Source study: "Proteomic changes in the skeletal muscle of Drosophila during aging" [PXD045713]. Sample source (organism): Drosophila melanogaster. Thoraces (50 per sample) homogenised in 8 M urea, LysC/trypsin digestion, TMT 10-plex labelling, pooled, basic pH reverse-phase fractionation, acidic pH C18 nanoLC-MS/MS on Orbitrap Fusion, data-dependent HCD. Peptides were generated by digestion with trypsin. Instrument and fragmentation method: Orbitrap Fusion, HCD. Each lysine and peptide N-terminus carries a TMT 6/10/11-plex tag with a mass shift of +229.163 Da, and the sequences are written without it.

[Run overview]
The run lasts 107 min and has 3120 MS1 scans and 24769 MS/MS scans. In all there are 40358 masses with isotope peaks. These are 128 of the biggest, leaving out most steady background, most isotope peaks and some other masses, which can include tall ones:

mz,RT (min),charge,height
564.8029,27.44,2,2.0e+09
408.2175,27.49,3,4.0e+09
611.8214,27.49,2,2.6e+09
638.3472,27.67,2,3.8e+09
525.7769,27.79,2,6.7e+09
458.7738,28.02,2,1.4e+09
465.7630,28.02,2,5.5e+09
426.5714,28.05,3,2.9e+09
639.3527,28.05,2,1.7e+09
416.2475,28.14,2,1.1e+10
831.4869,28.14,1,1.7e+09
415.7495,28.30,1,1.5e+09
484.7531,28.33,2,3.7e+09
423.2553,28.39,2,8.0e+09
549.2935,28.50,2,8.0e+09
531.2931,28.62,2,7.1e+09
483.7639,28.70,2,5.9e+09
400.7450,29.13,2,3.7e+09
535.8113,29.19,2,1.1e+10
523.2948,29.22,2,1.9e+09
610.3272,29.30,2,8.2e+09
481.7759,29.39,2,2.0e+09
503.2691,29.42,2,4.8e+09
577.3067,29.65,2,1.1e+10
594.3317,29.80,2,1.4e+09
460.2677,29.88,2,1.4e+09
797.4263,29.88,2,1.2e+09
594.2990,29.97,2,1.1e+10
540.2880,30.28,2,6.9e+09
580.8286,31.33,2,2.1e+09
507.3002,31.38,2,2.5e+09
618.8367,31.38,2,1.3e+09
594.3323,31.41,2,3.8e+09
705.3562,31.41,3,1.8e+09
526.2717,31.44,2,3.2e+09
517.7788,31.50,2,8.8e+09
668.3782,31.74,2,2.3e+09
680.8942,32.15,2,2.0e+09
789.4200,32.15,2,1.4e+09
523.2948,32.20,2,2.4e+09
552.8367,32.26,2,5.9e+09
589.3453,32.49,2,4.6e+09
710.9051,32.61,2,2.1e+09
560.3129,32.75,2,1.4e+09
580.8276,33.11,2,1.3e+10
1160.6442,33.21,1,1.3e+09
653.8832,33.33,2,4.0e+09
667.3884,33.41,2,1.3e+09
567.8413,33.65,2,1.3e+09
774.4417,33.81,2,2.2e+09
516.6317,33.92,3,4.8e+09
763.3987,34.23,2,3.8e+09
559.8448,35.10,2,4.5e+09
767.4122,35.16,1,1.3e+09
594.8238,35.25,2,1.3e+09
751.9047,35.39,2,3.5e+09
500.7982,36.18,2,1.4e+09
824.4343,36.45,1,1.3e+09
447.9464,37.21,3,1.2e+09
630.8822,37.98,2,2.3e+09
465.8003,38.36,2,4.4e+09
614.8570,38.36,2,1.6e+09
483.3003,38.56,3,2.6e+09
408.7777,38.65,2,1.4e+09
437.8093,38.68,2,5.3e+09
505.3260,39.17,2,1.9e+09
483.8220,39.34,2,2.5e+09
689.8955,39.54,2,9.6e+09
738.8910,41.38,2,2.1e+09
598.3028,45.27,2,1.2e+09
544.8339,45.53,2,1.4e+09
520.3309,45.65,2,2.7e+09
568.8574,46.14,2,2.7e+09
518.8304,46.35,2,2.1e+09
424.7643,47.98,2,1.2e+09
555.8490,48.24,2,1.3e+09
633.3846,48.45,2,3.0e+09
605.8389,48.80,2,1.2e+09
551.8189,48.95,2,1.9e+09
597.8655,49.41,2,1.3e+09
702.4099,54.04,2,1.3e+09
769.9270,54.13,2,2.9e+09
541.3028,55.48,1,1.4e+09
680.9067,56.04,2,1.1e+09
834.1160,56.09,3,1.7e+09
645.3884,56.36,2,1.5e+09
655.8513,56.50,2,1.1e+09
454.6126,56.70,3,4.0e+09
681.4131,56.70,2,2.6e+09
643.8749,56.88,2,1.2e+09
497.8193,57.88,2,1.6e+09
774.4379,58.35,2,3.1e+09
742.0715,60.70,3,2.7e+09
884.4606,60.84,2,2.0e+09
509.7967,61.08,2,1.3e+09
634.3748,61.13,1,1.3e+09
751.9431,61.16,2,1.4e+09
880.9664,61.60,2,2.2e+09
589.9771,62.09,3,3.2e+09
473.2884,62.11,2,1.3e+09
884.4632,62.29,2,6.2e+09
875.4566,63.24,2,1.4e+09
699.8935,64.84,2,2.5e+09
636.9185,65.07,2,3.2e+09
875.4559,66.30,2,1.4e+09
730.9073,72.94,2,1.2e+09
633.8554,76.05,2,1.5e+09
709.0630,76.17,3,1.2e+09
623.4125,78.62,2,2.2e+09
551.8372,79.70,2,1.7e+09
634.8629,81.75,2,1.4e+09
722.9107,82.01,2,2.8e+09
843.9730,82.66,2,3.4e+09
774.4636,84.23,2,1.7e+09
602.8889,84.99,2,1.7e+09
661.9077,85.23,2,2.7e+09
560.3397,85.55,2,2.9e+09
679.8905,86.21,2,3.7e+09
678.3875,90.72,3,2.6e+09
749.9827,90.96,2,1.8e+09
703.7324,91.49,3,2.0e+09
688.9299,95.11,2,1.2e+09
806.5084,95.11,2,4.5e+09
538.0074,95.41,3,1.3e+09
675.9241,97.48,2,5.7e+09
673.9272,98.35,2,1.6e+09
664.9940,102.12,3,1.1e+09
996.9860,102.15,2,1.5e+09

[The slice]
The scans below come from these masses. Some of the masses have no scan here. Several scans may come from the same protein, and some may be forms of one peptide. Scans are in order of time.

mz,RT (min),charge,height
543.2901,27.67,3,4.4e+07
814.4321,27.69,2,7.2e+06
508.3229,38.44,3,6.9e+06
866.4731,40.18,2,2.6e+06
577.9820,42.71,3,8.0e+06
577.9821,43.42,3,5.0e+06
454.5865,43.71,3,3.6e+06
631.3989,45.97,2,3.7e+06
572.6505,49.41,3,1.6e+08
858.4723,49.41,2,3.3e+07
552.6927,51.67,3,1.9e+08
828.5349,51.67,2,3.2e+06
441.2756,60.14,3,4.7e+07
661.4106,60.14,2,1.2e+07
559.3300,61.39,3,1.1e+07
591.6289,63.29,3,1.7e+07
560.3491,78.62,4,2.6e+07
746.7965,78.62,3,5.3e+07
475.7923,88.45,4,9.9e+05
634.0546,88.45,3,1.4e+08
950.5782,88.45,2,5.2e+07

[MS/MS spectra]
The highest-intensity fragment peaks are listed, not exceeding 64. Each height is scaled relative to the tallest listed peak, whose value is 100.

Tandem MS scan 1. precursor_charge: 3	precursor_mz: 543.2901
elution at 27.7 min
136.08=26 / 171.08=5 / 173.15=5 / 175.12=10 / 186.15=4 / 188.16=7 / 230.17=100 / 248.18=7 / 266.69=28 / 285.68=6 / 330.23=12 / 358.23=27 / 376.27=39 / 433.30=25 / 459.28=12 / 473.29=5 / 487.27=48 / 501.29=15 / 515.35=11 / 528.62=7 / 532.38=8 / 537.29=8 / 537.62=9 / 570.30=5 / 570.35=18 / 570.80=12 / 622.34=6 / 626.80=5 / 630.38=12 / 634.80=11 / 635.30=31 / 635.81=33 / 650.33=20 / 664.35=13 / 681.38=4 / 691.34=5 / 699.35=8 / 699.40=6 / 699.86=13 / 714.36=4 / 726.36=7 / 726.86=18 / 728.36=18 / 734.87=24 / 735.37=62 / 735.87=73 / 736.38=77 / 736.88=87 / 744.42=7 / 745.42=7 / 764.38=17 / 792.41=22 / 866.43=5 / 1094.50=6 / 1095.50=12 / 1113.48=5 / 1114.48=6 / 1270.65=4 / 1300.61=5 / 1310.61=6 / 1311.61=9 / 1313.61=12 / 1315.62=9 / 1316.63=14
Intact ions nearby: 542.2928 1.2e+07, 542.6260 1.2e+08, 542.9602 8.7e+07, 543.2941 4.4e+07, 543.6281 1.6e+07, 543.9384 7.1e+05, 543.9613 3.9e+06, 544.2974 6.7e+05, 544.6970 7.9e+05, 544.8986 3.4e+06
Interpreted peaks: 376.27 y1 | 433.30 y2 | 570.35 y3 | 285.68 y3++ | 699.40 y4 | 501.29 b3 | 664.35 b4 | 792.41 b5 | 626.80 b9++ | 473.29 a3 | 537.29 precursor-H2O+++ | 537.62 precursor-NH3+++ | 136.08 Y immonium | 230.17 tag ion
Call: DGVYQHEHGK (99%)
Protein: Cathepsin B, isoform A (CtsB, Q9VY87)

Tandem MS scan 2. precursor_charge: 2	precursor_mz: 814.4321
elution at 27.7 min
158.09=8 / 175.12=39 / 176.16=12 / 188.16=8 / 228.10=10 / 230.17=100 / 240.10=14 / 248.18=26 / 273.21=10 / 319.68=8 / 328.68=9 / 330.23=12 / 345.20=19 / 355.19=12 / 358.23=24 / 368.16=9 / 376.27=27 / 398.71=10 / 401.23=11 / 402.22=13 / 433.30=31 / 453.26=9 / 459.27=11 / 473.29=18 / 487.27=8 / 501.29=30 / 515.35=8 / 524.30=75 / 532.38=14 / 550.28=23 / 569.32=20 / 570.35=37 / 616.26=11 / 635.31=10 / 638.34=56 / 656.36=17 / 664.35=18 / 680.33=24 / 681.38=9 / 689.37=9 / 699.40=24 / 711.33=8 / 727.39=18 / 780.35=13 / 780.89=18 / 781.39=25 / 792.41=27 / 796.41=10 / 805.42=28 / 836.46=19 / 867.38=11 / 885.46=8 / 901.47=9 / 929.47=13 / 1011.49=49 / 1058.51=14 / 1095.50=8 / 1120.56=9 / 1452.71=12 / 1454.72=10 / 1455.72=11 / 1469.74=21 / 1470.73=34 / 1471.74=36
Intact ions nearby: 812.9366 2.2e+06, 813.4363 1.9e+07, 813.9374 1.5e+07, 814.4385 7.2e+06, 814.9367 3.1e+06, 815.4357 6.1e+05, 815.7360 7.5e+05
Same neutral mass as scan 1, at another charge and at about the same time. Shared peaks include that scan's b3, b4, b5, y1, y2, y3 and y4.
Interpreted peaks: 376.27 y1 | 433.30 y2 | 570.35 y3 | 699.40 y4 | 836.46 y5 | 345.20 b1 | 402.22 b2 | 501.29 b3 | 664.35 b4 | 792.41 b5 | 929.47 b6 | 1058.51 b7 | 473.29 a3 | 901.47 a6 | 805.42 precursor-H2O++ | 230.17 tag ion
Call: DGVYQHEHGK (99%)
Protein: Cathepsin B, isoform A (CtsB, Q9VY87)

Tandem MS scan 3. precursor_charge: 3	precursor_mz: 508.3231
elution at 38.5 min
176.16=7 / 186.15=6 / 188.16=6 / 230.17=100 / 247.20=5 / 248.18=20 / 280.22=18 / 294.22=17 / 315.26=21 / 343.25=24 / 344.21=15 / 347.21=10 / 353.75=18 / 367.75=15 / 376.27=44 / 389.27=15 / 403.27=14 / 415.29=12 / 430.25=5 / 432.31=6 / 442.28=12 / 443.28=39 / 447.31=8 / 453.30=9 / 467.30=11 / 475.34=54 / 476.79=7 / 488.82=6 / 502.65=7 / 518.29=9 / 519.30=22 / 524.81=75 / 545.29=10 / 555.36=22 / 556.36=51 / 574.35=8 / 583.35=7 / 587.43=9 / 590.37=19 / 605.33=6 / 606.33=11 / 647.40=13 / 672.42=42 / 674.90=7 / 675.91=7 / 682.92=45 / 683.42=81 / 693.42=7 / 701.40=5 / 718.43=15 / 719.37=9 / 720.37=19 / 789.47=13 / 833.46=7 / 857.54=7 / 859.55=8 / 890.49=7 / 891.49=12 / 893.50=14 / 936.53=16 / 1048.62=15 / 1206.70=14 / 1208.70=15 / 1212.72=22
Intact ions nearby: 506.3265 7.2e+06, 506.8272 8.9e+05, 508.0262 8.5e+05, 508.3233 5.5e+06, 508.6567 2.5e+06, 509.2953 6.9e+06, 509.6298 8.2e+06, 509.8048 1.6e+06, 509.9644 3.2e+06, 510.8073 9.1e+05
Interpreted peaks: 376.27 y1 | 475.34 y2 | 590.37 y3 | 718.43 y4 | 789.47 y5 | 936.53 y6 | 587.43 b1 | 294.22 b1++ | 367.75 b2++ | 403.27 b3++ | 467.30 b4++ | 1048.62 b5 | 524.81 b5++ | 574.35 b6++ | 701.40 y4-NH3 | 502.65 precursor-NH3+++ | 230.17 tag ion
Call: KFAQDVK (99%)
Protein: Unconventional myosin ID (Myo31DF, Q23978)

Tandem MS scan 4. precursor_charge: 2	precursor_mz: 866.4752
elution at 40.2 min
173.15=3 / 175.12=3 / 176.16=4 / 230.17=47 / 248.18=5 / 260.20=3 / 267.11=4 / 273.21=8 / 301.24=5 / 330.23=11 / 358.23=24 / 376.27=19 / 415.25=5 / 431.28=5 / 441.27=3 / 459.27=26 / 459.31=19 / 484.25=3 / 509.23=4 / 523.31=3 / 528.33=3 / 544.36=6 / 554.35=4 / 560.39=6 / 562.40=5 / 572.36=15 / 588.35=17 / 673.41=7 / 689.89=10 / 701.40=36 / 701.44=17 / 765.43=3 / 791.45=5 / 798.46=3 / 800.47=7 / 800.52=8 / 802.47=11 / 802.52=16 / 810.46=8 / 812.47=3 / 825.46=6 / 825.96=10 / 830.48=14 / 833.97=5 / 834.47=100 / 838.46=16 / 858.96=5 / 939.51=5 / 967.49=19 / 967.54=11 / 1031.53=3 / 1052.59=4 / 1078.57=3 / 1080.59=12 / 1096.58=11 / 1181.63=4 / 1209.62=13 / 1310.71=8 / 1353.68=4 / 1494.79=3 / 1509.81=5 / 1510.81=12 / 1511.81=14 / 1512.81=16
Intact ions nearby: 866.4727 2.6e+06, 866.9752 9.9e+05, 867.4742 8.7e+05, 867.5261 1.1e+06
Interpreted peaks: 376.27 y1 | 523.31 y2 | 765.43 y4 | 1031.53 y6 | 358.23 b1 | 459.27 b2 | 572.36 b3 | 701.40 b4 | 838.46 b5 | 484.25 b6++ | 1080.59 b7 | 1209.62 b8 | 459.31 y2-CH4SO | 588.35 y3-CH4SO | 701.44 y4-CH4SO | 830.48 y5-CH4SO | 967.54 y6-CH4SO | 1096.58 y7-CH4SO | 1310.71 y9-CH4SO | 441.27 b2-H2O | 554.35 b3-H2O | 330.23 a1 | 431.28 a2 | 544.36 a3 | 673.41 a4 | 810.46 a5 | 1052.59 a7 | 1181.63 a8 | 834.47 precursor-CH4SO++ | 509.23 internal IEHE | 230.17 tag ion
Call: QTIEHEIEM(+15.99)K (90%)
Protein: ATPase family AAA domain-containing protein 3A homolog (bor, Q9VEX6)

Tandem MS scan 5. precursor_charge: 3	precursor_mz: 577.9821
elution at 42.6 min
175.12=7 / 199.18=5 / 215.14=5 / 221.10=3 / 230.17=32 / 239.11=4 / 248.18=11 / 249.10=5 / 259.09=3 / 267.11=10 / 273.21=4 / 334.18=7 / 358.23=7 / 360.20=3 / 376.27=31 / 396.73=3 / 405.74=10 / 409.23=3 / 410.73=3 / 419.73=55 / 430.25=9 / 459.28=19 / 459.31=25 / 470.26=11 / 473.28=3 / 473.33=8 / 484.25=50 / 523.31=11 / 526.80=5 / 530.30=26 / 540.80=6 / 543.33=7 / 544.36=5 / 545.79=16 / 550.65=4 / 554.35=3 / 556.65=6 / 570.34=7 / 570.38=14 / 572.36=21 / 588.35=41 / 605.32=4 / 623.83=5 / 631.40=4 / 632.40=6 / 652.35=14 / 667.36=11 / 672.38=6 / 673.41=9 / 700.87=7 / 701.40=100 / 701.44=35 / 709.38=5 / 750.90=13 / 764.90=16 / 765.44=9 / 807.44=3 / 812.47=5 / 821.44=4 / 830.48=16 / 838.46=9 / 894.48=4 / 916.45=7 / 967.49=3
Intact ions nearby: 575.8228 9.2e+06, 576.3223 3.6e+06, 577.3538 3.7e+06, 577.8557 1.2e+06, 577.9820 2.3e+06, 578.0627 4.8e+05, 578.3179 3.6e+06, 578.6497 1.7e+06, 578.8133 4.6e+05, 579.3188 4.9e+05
The same neutral mass as scan 4, at another charge, but 2 min later. The peaks in common include that scan's b2, b3, b4, b5, b6++, y1, y2 and y4.
Interpreted peaks: 376.27 y1 | 523.31 y2 | 652.35 y3 | 765.44 y4 | 894.48 y5 | 358.23 b1 | 459.28 b2 | 572.36 b3 | 701.40 b4 | 838.46 b5 | 419.73 b5++ | 967.49 b6 | 484.25 b6++ | 540.80 b7++ | 605.32 b8++ | 459.31 y2-CH4SO | 588.35 y3-CH4SO | 701.44 y4-CH4SO | 830.48 y5-CH4SO | 554.35 b3-H2O | 821.44 b5-NH3 | 410.73 b5-H2O++ | 544.36 a3 | 673.41 a4 | 556.65 precursor-CH4SO+++ | 215.14 internal TI | 239.11 internal EH-CO | 249.10 internal EH-H2O | 267.11 internal EH | 230.17 tag ion
Call: QTIEHEIEM(+15.99)K (99%)
Protein: ATPase family AAA domain-containing protein 3A homolog (bor, Q9VEX6)

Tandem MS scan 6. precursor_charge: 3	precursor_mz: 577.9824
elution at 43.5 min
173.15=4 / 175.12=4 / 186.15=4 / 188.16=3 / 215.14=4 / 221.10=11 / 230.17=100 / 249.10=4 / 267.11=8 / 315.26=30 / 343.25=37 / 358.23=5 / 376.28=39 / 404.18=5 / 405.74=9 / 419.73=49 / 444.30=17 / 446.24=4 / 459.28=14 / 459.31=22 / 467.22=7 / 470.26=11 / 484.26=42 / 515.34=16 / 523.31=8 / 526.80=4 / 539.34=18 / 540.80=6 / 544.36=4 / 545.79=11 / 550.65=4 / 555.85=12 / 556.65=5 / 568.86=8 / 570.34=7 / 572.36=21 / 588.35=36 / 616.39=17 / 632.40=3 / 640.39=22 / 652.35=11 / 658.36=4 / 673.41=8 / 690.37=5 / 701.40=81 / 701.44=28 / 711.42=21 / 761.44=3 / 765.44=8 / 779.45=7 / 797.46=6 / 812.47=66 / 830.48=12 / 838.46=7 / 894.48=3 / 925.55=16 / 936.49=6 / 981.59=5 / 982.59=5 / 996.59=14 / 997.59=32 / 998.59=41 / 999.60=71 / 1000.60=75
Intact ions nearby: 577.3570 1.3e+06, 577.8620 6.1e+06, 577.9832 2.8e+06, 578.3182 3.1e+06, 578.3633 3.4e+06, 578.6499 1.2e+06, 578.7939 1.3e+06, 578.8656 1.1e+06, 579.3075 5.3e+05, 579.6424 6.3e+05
The same precursor as scan 5. Shared peaks include that scan's b5++, b6++, b7++, y1, y2, y3, y4 and y5.
Interpreted peaks: 376.28 y1 | 523.31 y2 | 652.35 y3 | 765.44 y4 | 894.48 y5 | 358.23 b1 | 459.28 b2 | 572.36 b3 | 701.40 b4 | 838.46 b5 | 419.73 b5++ | 484.26 b6++ | 540.80 b7++ | 459.31 y2-CH4SO | 588.35 y3-CH4SO | 701.44 y4-CH4SO | 830.48 y5-CH4SO | 544.36 a3 | 673.41 a4 | 556.65 precursor-CH4SO+++ | 230.17 tag ion
Call: QTIEHEIEM(+15.99)K (99%)
Protein: ATPase family AAA domain-containing protein 3A homolog (bor, Q9VEX6)

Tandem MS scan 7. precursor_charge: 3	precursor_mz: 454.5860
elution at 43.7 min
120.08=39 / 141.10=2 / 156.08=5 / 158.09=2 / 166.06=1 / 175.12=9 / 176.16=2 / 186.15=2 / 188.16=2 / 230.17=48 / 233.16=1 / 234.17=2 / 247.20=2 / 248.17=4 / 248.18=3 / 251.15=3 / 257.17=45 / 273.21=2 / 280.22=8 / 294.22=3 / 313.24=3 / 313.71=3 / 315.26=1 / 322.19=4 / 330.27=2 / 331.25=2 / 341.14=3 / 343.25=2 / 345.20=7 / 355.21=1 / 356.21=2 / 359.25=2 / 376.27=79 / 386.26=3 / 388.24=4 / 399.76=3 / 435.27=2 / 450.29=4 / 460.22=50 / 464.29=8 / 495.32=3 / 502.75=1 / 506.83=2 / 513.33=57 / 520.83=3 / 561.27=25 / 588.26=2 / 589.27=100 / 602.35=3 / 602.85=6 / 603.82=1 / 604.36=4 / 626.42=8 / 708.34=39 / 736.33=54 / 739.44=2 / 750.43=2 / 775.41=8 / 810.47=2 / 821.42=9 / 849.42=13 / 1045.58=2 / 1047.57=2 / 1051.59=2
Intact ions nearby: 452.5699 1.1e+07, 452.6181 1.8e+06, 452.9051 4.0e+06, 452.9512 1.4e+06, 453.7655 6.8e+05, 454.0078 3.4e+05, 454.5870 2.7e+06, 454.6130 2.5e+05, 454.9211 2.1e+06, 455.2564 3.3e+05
Interpreted peaks: 376.27 y1 | 513.33 y2 | 257.17 y2++ | 626.42 y3 | 313.71 y3++ | 345.20 b1 | 460.22 b2 | 589.27 b3 | 736.33 b4 | 849.42 b5 | 359.25 y1-NH3 | 495.32 y2-H2O | 561.27 a3 | 708.34 a4 | 821.42 a5 | 251.15 internal LH | 120.08 F immonium | 230.17 tag ion
Call: DDEFLHK (99%)
Protein: LD14179p (Dmel\CG17249, Q9W0B6)

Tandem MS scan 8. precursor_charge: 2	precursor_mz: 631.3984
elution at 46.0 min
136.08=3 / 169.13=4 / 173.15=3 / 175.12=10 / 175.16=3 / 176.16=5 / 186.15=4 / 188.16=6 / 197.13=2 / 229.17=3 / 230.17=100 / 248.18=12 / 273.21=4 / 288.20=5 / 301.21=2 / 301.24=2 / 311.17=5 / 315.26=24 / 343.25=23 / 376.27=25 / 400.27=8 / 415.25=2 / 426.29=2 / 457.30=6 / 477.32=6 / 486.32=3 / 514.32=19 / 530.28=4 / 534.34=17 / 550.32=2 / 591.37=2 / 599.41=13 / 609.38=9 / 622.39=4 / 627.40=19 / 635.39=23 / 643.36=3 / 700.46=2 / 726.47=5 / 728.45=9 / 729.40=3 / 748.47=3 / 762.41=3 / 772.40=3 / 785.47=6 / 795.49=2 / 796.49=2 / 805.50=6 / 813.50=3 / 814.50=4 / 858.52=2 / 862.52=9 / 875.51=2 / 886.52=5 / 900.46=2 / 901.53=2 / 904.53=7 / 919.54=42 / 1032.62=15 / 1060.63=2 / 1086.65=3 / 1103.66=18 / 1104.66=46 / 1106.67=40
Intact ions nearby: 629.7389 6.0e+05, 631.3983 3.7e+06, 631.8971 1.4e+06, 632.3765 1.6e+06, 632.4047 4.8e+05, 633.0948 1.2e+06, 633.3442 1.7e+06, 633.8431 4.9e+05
Interpreted peaks: 376.27 y1 | 477.32 y2 | 534.34 y3 | 635.39 y4 | 748.47 y5 | 805.50 y6 | 862.52 y7 | 919.54 y8 | 343.25 b1 | 400.27 b2 | 457.30 b3 | 514.32 b4 | 627.40 b5 | 728.45 b6 | 785.47 b7 | 886.52 b8 | 901.53 y8-H2O | 315.26 a1 | 486.32 a4 | 599.41 a5 | 700.46 a6 | 858.52 a8 | 622.39 precursor-H2O++ | 230.17 tag ion
Call: IGGGITGTK (99%)
Protein: Protein lethal(3)malignant blood neoplasm 1 (l(3)mbn, P52302)

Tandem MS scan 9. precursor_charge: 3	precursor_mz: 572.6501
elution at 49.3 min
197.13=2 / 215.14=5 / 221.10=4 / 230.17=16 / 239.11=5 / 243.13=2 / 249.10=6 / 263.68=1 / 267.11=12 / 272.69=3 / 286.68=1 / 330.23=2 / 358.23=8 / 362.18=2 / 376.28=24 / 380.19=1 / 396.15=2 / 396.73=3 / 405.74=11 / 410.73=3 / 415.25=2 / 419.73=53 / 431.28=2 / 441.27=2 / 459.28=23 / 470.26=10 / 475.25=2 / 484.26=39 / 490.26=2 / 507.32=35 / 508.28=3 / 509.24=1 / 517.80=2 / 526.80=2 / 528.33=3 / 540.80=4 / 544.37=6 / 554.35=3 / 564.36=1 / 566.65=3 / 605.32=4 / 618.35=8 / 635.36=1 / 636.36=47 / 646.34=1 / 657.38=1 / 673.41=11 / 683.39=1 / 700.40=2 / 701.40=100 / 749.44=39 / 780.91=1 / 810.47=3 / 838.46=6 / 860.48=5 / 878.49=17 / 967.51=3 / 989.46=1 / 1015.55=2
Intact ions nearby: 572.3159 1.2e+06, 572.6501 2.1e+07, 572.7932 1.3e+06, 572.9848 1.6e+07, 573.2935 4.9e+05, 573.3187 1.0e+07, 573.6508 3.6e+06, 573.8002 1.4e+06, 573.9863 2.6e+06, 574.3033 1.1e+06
Compared with scan 5, the neutral mass is about 16.00 Da lighter. Shared peaks include that scan's b4, b5, b5++, b6, b6++, b7++, b8++ and y1. Moved by the same mass: scan 5's y2 to 507.32, y3 to 636.36, y4 to 749.44, y5 to 878.49.
Interpreted peaks: 376.28 y1 | 507.32 y2 | 636.36 y3 | 749.44 y4 | 878.49 y5 | 1015.55 y6 | 508.28 y6++ | 358.23 b1 | 459.28 b2 | 701.40 b4 | 838.46 b5 | 419.73 b5++ | 967.51 b6 | 484.26 b6++ | 540.80 b7++ | 605.32 b8++ | 618.35 y3-H2O | 860.48 y5-H2O | 441.27 b2-H2O | 554.35 b3-H2O | 683.39 b4-H2O | 410.73 b5-H2O++ | 475.25 b6-H2O++ | 330.23 a1 | 431.28 a2 | 544.37 a3 | 673.41 a4 | 810.47 a5 | 566.65 precursor-H2O+++ | 197.13 internal TI-H2O | 215.14 internal TI | 239.11 internal EH-CO | 243.13 internal IE | 249.10 internal EH-H2O | 267.11 internal EH | 362.18 internal IEH-H2O | 380.19 internal IEH | 396.15 internal EHE | 509.24 internal IEHE | 230.17 tag ion
Call: QTIEHEIEMK (99%)
Protein: ATPase family AAA domain-containing protein 3A homolog (bor, Q9VEX6)

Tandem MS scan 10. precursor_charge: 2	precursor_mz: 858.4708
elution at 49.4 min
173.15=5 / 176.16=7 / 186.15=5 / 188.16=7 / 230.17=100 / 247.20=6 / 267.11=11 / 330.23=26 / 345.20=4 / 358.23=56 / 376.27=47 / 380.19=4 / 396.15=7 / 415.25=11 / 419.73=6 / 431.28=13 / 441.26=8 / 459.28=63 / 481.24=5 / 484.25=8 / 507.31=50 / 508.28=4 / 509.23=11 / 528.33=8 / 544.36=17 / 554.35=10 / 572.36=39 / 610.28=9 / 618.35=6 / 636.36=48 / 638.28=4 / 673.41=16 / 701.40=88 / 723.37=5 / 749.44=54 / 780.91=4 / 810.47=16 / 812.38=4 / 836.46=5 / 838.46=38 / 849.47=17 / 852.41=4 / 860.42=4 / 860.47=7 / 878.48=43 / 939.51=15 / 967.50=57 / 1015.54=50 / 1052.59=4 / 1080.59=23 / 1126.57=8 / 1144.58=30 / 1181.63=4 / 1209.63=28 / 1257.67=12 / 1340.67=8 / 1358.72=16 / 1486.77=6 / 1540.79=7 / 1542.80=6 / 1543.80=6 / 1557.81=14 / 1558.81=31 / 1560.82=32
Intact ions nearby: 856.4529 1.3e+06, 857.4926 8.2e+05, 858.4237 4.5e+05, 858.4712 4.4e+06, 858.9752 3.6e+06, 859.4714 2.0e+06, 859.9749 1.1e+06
Same neutral mass as scan 9, at another charge and at about the same time. Shared peaks include that scan's b6++, y1, y2, y3, y4, y5, y6 and y6++.
Interpreted peaks: 376.27 y1 | 507.31 y2 | 636.36 y3 | 749.44 y4 | 878.48 y5 | 1015.54 y6 | 508.28 y6++ | 1144.58 y7 | 1257.67 y8 | 1358.72 y9 | 358.23 b1 | 459.28 b2 | 572.36 b3 | 701.40 b4 | 838.46 b5 | 419.73 b5++ | 967.50 b6 | 484.25 b6++ | 1080.59 b7 | 1209.63 b8 | 1340.67 b9 | 618.35 y3-H2O | 860.47 y5-H2O | 1126.57 y7-H2O | 441.26 b2-H2O | 554.35 b3-H2O | 330.23 a1 | 431.28 a2 | 544.36 a3 | 673.41 a4 | 810.47 a5 | 939.51 a6 | 1052.59 a7 | 1181.63 a8 | 849.47 precursor-H2O++ | 267.11 internal EH | 380.19 internal IEH | 396.15 internal EHE | 481.24 internal TIEH | 509.23 internal IEHE | 230.17 tag ion
Call: QTIEHEIEMK (99%)
Protein: ATPase family AAA domain-containing protein 3A homolog (bor, Q9VEX6)

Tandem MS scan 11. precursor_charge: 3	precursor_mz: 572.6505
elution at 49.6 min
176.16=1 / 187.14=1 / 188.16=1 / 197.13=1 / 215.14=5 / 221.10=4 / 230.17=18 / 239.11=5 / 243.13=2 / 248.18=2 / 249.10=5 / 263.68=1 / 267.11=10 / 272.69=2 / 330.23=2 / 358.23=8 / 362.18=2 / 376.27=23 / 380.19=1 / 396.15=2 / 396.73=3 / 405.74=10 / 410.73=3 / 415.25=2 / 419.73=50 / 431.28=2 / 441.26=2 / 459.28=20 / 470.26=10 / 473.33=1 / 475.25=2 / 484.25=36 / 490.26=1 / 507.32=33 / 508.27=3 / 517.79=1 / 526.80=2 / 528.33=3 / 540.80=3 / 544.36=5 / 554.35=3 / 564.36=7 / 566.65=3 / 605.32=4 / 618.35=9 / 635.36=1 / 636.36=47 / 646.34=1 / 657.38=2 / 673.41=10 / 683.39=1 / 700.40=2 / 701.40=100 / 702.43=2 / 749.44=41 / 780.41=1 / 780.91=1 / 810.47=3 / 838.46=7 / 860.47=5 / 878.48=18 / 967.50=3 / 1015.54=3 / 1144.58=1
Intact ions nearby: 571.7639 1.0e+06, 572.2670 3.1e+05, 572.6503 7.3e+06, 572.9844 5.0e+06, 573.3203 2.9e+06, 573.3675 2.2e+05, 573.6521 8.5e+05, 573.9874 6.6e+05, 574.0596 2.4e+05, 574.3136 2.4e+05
The same precursor as scan 9 and at about the same time. The peaks in common include that scan's b8++, y1, y2, y3, y4, y5, y6 and y6++.
Interpreted peaks: 376.27 y1 | 507.32 y2 | 636.36 y3 | 749.44 y4 | 878.48 y5 | 1015.54 y6 | 508.27 y6++ | 1144.58 y7 | 358.23 b1 | 459.28 b2 | 701.40 b4 | 838.46 b5 | 419.73 b5++ | 967.50 b6 | 484.25 b6++ | 540.80 b7++ | 605.32 b8++ | 618.35 y3-H2O | 860.47 y5-H2O | 441.26 b2-H2O | 554.35 b3-H2O | 683.39 b4-H2O | 410.73 b5-H2O++ | 475.25 b6-H2O++ | 330.23 a1 | 431.28 a2 | 544.36 a3 | 673.41 a4 | 810.47 a5 | 566.65 precursor-H2O+++ | 187.14 internal TI-CO | 197.13 internal TI-H2O | 215.14 internal TI | 239.11 internal EH-CO | 243.13 internal IE | 249.10 internal EH-H2O | 267.11 internal EH | 362.18 internal IEH-H2O | 380.19 internal IEH | 396.15 internal EHE | 230.17 tag ion
Call: QTIEHEIEMK (99%)
Protein: ATPase family AAA domain-containing protein 3A homolog (bor, Q9VEX6)

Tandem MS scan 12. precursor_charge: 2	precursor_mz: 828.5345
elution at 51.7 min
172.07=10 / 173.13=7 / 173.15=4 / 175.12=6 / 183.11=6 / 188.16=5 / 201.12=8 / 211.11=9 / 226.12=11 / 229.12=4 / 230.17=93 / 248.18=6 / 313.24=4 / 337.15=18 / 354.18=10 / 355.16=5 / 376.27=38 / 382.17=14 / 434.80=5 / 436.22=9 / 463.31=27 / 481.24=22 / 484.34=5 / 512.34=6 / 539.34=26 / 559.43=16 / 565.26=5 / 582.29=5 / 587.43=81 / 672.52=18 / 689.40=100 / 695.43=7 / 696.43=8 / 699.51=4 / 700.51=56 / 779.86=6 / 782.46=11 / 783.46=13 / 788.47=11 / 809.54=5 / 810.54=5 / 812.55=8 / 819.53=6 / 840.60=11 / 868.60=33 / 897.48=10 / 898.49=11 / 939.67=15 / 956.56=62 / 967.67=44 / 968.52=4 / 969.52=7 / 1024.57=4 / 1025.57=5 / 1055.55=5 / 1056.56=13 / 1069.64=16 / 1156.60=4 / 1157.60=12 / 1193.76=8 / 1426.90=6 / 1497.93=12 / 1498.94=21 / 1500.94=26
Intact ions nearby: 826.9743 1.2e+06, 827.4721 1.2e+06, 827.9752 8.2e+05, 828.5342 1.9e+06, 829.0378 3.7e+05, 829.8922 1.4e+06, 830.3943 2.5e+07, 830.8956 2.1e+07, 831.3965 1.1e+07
Interpreted peaks: 376.27 y1 | 463.31 y2 | 689.40 y4 | 788.47 y5 | 956.56 y7 | 1069.64 y8 | 587.43 b1 | 700.51 b2 | 868.60 b4 | 434.80 b4++ | 967.67 b5 | 484.34 b5++ | 1193.76 b7 | 559.43 a1 | 672.52 a2 | 840.60 a4 | 939.67 a5 | 819.53 precursor-H2O++ | 230.17 tag ion
Call: KLPAVPESK (99%)
Protein: Large ribosomal subunit protein uL30 (RpL7, P32100)

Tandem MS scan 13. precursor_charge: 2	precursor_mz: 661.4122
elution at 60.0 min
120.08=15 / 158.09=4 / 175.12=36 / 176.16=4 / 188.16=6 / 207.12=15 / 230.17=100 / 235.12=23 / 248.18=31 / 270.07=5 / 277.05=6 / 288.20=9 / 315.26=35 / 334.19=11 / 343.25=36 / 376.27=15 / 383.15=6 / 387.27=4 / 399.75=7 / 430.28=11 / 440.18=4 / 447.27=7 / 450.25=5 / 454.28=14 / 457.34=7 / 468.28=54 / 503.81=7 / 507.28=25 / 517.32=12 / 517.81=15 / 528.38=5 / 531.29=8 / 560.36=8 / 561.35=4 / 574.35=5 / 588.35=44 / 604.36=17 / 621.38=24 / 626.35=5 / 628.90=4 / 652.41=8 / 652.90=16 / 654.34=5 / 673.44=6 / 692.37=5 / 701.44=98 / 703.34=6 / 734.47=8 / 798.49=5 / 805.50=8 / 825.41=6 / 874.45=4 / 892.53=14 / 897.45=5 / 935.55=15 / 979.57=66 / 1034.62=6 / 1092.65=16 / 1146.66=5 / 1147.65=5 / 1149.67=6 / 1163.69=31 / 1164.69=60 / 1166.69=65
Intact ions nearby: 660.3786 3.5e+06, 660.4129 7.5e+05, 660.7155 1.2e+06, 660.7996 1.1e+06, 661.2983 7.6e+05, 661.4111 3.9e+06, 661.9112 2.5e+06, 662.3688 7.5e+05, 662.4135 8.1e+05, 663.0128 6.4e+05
Interpreted peaks: 175.12 y1 | 288.20 y2 | 387.27 y3 | 621.38 y5 | 734.47 y6 | 805.50 y7 | 892.53 y8 | 979.57 y9 | 343.25 b1 | 430.28 b2 | 517.32 b3 | 588.35 b4 | 701.44 b5 | 798.49 b6 | 935.55 b7 | 468.28 b7++ | 1034.62 b8 | 517.81 b8++ | 574.35 b9++ | 158.09 y1-NH3 | 604.36 y5-NH3 | 315.26 a1 | 560.36 a4 | 673.44 a5 | 652.41 precursor-H2O++ | 652.90 precursor-NH3++ | 207.12 internal PH-CO | 235.12 internal PH | 334.19 internal PHV | 447.27 internal LPHV | 230.17 tag ion
Call: ISSALPHVIR (99%)
Protein: Cysteine desulfurase, mitochondrial (Nfs1, Q9VKD3)

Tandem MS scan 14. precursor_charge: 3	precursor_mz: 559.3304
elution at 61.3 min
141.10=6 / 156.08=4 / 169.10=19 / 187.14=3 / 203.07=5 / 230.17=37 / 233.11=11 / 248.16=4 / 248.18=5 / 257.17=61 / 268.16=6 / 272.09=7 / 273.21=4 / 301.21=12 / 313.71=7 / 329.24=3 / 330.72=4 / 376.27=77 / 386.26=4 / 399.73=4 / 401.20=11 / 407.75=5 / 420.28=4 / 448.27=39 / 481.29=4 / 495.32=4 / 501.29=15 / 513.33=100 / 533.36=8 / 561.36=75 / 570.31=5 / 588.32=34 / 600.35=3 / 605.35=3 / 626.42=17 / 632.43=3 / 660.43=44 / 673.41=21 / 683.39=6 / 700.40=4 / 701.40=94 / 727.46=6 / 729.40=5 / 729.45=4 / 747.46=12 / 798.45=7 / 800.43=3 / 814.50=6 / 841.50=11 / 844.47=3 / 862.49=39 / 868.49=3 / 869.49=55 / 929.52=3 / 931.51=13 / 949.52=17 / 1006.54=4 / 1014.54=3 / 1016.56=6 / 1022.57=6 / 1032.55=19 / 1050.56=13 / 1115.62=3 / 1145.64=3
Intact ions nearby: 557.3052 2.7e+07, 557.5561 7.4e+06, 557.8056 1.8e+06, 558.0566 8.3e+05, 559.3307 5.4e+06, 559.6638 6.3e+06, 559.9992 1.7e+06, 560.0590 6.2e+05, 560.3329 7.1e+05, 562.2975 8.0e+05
Interpreted peaks: 376.27 y1 | 513.33 y2 | 257.17 y2++ | 626.42 y3 | 313.71 y3++ | 727.46 y4 | 814.50 y5 | 407.75 y5++ | 929.52 y6 | 1016.56 y7 | 1115.62 y8 | 301.21 b1 | 448.27 b2 | 561.36 b3 | 660.43 b4 | 747.46 b5 | 862.49 b6 | 949.52 b7 | 1050.56 b8 | 495.32 y2-H2O | 729.45 b5-H2O | 844.47 b6-H2O | 931.51 b7-H2O | 1032.55 b8-H2O | 1145.64 b9-H2O | 273.21 a1 | 420.28 a2 | 533.36 a3 | 632.43 a4 | 1022.57 a8 | 203.07 internal SD | 230.17 tag ion
Call: AFIVSDSTIHK (99%)
Protein: Unconventional myosin ID (Myo31DF, Q23978)

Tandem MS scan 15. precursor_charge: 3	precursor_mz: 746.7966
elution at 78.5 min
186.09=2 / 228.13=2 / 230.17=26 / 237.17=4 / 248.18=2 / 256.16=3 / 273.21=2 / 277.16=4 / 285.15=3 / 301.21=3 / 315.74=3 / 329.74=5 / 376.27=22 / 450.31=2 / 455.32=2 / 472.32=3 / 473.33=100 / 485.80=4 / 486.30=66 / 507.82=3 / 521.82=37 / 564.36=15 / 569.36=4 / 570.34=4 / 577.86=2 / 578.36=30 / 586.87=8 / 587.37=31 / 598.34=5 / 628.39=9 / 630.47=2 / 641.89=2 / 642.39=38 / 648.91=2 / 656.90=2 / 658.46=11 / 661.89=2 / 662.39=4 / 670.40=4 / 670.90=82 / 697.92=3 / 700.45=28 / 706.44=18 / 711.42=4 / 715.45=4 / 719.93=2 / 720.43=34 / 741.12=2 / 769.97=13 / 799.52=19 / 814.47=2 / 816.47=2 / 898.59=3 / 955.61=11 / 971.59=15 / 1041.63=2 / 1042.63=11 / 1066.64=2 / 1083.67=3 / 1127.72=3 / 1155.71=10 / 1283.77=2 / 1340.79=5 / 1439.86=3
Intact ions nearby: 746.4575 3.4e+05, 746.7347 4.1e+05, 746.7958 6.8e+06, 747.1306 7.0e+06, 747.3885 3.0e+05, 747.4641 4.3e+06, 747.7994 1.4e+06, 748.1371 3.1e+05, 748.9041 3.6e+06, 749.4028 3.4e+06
Interpreted peaks: 376.27 y1 | 473.33 y2 | 237.17 y2++ | 587.37 y3 | 700.45 y4 | 799.52 y5 | 898.59 y6 | 955.61 y7 | 1083.67 y8 | 301.21 b1 | 658.46 b2 | 329.74 b2++ | 971.59 b5 | 486.30 b5++ | 1042.63 b6 | 521.82 b6++ | 1155.71 b7 | 578.36 b7++ | 1283.77 b8 | 642.39 b8++ | 1340.79 b9 | 670.90 b9++ | 1439.86 b10 | 720.43 b10++ | 769.97 b11++ | 455.32 y2-H2O | 570.34 y3-NH3 | 1066.64 y8-NH3 | 569.36 b7-H2O++ | 661.89 b9-H2O++ | 662.39 b9-NH3++ | 711.42 b10-H2O++ | 273.21 a1 | 630.47 a2 | 1127.72 a7 | 741.12 precursor-NH3+++ | 186.09 internal QG | 228.13 internal LN | 256.16 internal GVV | 285.15 internal QGV | 230.17 tag ion
Call: AKPTDALQGVVLNPK (99%)
Protein: ATPase family AAA domain-containing protein 3A homolog (bor, Q9VEX6)

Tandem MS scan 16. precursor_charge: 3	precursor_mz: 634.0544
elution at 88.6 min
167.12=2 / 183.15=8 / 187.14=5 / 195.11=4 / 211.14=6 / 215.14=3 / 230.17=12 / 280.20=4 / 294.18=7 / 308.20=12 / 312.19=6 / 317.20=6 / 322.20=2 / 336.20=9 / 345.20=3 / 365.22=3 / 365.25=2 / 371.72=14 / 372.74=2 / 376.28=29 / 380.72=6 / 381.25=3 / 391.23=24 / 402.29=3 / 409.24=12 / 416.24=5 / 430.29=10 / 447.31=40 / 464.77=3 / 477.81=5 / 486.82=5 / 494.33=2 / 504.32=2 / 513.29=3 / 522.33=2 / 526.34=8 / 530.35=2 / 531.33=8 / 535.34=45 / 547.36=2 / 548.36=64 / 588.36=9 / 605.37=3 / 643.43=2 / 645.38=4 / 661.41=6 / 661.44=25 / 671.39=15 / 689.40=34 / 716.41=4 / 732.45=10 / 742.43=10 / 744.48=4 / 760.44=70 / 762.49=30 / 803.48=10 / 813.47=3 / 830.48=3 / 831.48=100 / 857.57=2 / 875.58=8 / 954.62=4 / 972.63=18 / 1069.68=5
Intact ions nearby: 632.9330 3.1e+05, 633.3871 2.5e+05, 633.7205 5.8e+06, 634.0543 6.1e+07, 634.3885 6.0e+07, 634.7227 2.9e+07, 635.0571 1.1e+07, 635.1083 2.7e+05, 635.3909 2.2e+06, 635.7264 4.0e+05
Interpreted peaks: 376.28 y1 | 447.31 y2 | 548.36 y3 | 661.44 y4 | 762.49 y5 | 875.58 y6 | 972.63 y7 | 486.82 y7++ | 1069.68 y8 | 535.34 y8++ | 317.20 b1 | 430.29 b2 | 531.33 b3 | 588.36 b4 | 689.40 b5 | 760.44 b6 | 831.48 b7 | 530.35 y3-H2O | 643.43 y4-H2O | 744.48 y5-H2O | 372.74 y5-H2O++ | 857.57 y6-H2O | 954.62 y7-H2O | 477.81 y7-H2O++ | 526.34 y8-H2O++ | 671.39 b5-H2O | 742.43 b6-H2O | 813.47 b7-H2O | 402.29 a2 | 661.41 a5 | 732.45 a6 | 803.48 a7 | 167.12 internal PP-CO | 183.15 internal PL-CO | 187.14 internal IT-CO | 195.11 internal PP | 211.14 internal PL | 215.14 internal IT | 294.18 internal PLT-H2O | 308.20 internal PPL | 312.19 internal PLT | 409.24 internal PPLT | 522.33 internal PPLTL | 230.17 tag ion
Call: SITGTAAPPLTLTAK (99%)
Protein: ATPase family AAA domain-containing protein 3A homolog (bor, Q9VEX6)

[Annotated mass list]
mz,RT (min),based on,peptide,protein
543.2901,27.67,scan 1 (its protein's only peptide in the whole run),DGVYQHEHGK,CtsB (rests on one peptide)
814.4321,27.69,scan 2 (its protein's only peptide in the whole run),DGVYQHEHGK,CtsB (rests on one peptide)
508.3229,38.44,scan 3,KFAQDVK,Myo31DF
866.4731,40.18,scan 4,QTIEHEIEM(+15.99)K,bor
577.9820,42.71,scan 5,QTIEHEIEM(+15.99)K,bor
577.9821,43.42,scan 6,QTIEHEIEM(+15.99)K,bor
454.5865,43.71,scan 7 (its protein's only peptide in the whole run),DDEFLHK,LD14179p (Q9W0B6) (rests on one peptide)
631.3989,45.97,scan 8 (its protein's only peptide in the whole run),IGGGITGTK,l(3)mbn (rests on one peptide)
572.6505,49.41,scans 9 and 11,QTIEHEIEMK,bor
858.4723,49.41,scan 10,QTIEHEIEMK,bor
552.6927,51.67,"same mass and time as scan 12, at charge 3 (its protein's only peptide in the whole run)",KLPAVPESK,RpL7 (rests on one peptide)
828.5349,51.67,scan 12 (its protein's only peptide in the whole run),KLPAVPESK,RpL7 (rests on one peptide)
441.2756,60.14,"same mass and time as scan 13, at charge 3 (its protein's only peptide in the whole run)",ISSALPHVIR,Nfs1 (rests on one peptide)
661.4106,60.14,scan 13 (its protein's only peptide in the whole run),ISSALPHVIR,Nfs1 (rests on one peptide)
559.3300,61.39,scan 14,AFIVSDSTIHK,Myo31DF
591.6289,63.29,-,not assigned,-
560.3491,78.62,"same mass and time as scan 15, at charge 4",AKPTDALQGVVLNPK,bor
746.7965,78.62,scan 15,AKPTDALQGVVLNPK,bor
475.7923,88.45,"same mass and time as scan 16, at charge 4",SITGTAAPPLTLTAK,bor
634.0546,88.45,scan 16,SITGTAAPPLTLTAK,bor
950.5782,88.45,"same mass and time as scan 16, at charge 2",SITGTAAPPLTLTAK,bor

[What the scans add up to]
- Scans 3 and 14: 2 peptides of Unconventional myosin ID (Myo31DF, Q23978). These scans cover residues 662-668 and 874-884 of its 1011 residues.
- Scans 4, 5, 6, 9, 10, 11, 15 and 16: 3 peptides of ATPase family AAA domain-containing protein 3A homolog (bor, Q9VEX6). These scans cover residues 178-187, 315-329 and 588-602 of its 604 residues.